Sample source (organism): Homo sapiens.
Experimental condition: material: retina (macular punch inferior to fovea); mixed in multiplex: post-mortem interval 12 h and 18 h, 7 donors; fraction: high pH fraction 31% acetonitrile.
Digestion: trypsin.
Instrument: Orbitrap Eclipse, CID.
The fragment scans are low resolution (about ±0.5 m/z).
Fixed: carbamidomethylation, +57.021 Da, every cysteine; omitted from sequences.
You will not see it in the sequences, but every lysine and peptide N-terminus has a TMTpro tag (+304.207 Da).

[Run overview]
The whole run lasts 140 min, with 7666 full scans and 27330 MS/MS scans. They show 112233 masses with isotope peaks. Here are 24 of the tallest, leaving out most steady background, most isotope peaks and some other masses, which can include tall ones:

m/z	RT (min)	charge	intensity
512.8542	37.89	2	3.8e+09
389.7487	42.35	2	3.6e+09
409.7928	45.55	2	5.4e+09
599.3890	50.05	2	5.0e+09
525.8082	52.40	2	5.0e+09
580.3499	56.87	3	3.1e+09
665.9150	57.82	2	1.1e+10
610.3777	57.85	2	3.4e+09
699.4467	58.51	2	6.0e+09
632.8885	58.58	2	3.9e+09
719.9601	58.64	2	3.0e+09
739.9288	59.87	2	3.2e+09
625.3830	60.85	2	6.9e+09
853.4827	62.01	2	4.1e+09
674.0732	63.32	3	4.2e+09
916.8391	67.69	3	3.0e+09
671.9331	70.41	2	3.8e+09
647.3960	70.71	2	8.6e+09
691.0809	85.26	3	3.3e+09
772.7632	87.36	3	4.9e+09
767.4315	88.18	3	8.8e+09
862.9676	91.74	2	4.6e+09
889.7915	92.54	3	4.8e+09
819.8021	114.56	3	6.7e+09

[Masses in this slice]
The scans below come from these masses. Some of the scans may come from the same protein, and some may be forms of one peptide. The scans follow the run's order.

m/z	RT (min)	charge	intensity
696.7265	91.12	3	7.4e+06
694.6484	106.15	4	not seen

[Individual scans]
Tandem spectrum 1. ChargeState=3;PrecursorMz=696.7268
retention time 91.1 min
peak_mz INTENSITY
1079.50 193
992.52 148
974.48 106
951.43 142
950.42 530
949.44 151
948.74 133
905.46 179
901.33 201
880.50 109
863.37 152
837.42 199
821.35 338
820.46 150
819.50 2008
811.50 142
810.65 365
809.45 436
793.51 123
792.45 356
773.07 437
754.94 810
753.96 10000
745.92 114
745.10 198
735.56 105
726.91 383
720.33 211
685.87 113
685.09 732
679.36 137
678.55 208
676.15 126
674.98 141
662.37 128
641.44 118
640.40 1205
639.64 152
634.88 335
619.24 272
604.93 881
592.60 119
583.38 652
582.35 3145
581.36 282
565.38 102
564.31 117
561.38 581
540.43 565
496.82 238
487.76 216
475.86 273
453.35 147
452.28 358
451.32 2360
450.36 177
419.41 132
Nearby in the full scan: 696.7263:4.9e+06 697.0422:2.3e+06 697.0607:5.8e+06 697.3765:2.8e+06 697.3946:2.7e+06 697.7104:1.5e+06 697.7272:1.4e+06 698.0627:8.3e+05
Candidates: {"SVQAFLEEANLMK": 0.99}
Protein: Tyrosine-protein kinase Lyn (LYN, P07948)
Peaks accounted for: 451.32 y1 | 452.28 y1 13C | 475.86 b6++ | 540.43 b7++ | 582.35 y2 | 583.38 y2 13C | 604.93 b8++ | 619.24 b3 | 640.40 b9++ | 753.96 b11++ | 792.45 y4-NH3 | 793.51 y4-NH3 13C | 809.45 y4 | 819.50 b12++ or b5-H2O | 950.42 b6 | 951.43 b6 13C

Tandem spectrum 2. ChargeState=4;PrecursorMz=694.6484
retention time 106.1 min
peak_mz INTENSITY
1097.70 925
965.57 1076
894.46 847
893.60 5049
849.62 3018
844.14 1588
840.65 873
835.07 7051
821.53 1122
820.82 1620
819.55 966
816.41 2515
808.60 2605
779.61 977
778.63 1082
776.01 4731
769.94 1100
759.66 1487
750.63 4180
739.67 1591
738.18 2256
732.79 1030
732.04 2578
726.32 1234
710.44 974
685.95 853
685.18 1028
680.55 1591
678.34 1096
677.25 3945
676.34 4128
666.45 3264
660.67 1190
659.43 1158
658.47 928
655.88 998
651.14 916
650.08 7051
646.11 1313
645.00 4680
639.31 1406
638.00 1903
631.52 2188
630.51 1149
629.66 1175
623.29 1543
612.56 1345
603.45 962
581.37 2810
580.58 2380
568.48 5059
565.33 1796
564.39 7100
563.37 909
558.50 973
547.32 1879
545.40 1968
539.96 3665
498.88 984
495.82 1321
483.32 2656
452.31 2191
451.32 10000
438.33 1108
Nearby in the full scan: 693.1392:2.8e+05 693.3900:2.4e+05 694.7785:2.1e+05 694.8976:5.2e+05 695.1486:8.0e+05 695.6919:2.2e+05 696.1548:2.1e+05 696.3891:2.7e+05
Candidates: {"ALLYEAIGYSETAVDPTLLK": 0.99}
Protein: Intermembrane lipid transfer protein VPS13A (VPS13A, Q96RL7)
Peaks accounted for: 451.32 y1 | 452.31 y1 13C | 564.39 y2 | 565.33 y2 13C | 659.43 y3-H2O | 739.67 y11++ | 778.63 y4 | 808.60 b12++ | 835.07 b13-H2O++ | 844.14 b13++ | 849.62 y13++ | 893.60 b14++ | 965.57 b6

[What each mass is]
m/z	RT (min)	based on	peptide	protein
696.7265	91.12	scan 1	SVQAFLEEANLMK	LYN
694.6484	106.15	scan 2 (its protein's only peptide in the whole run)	ALLYEAIGYSETAVDPTLLK	VPS13A (rests on one peptide)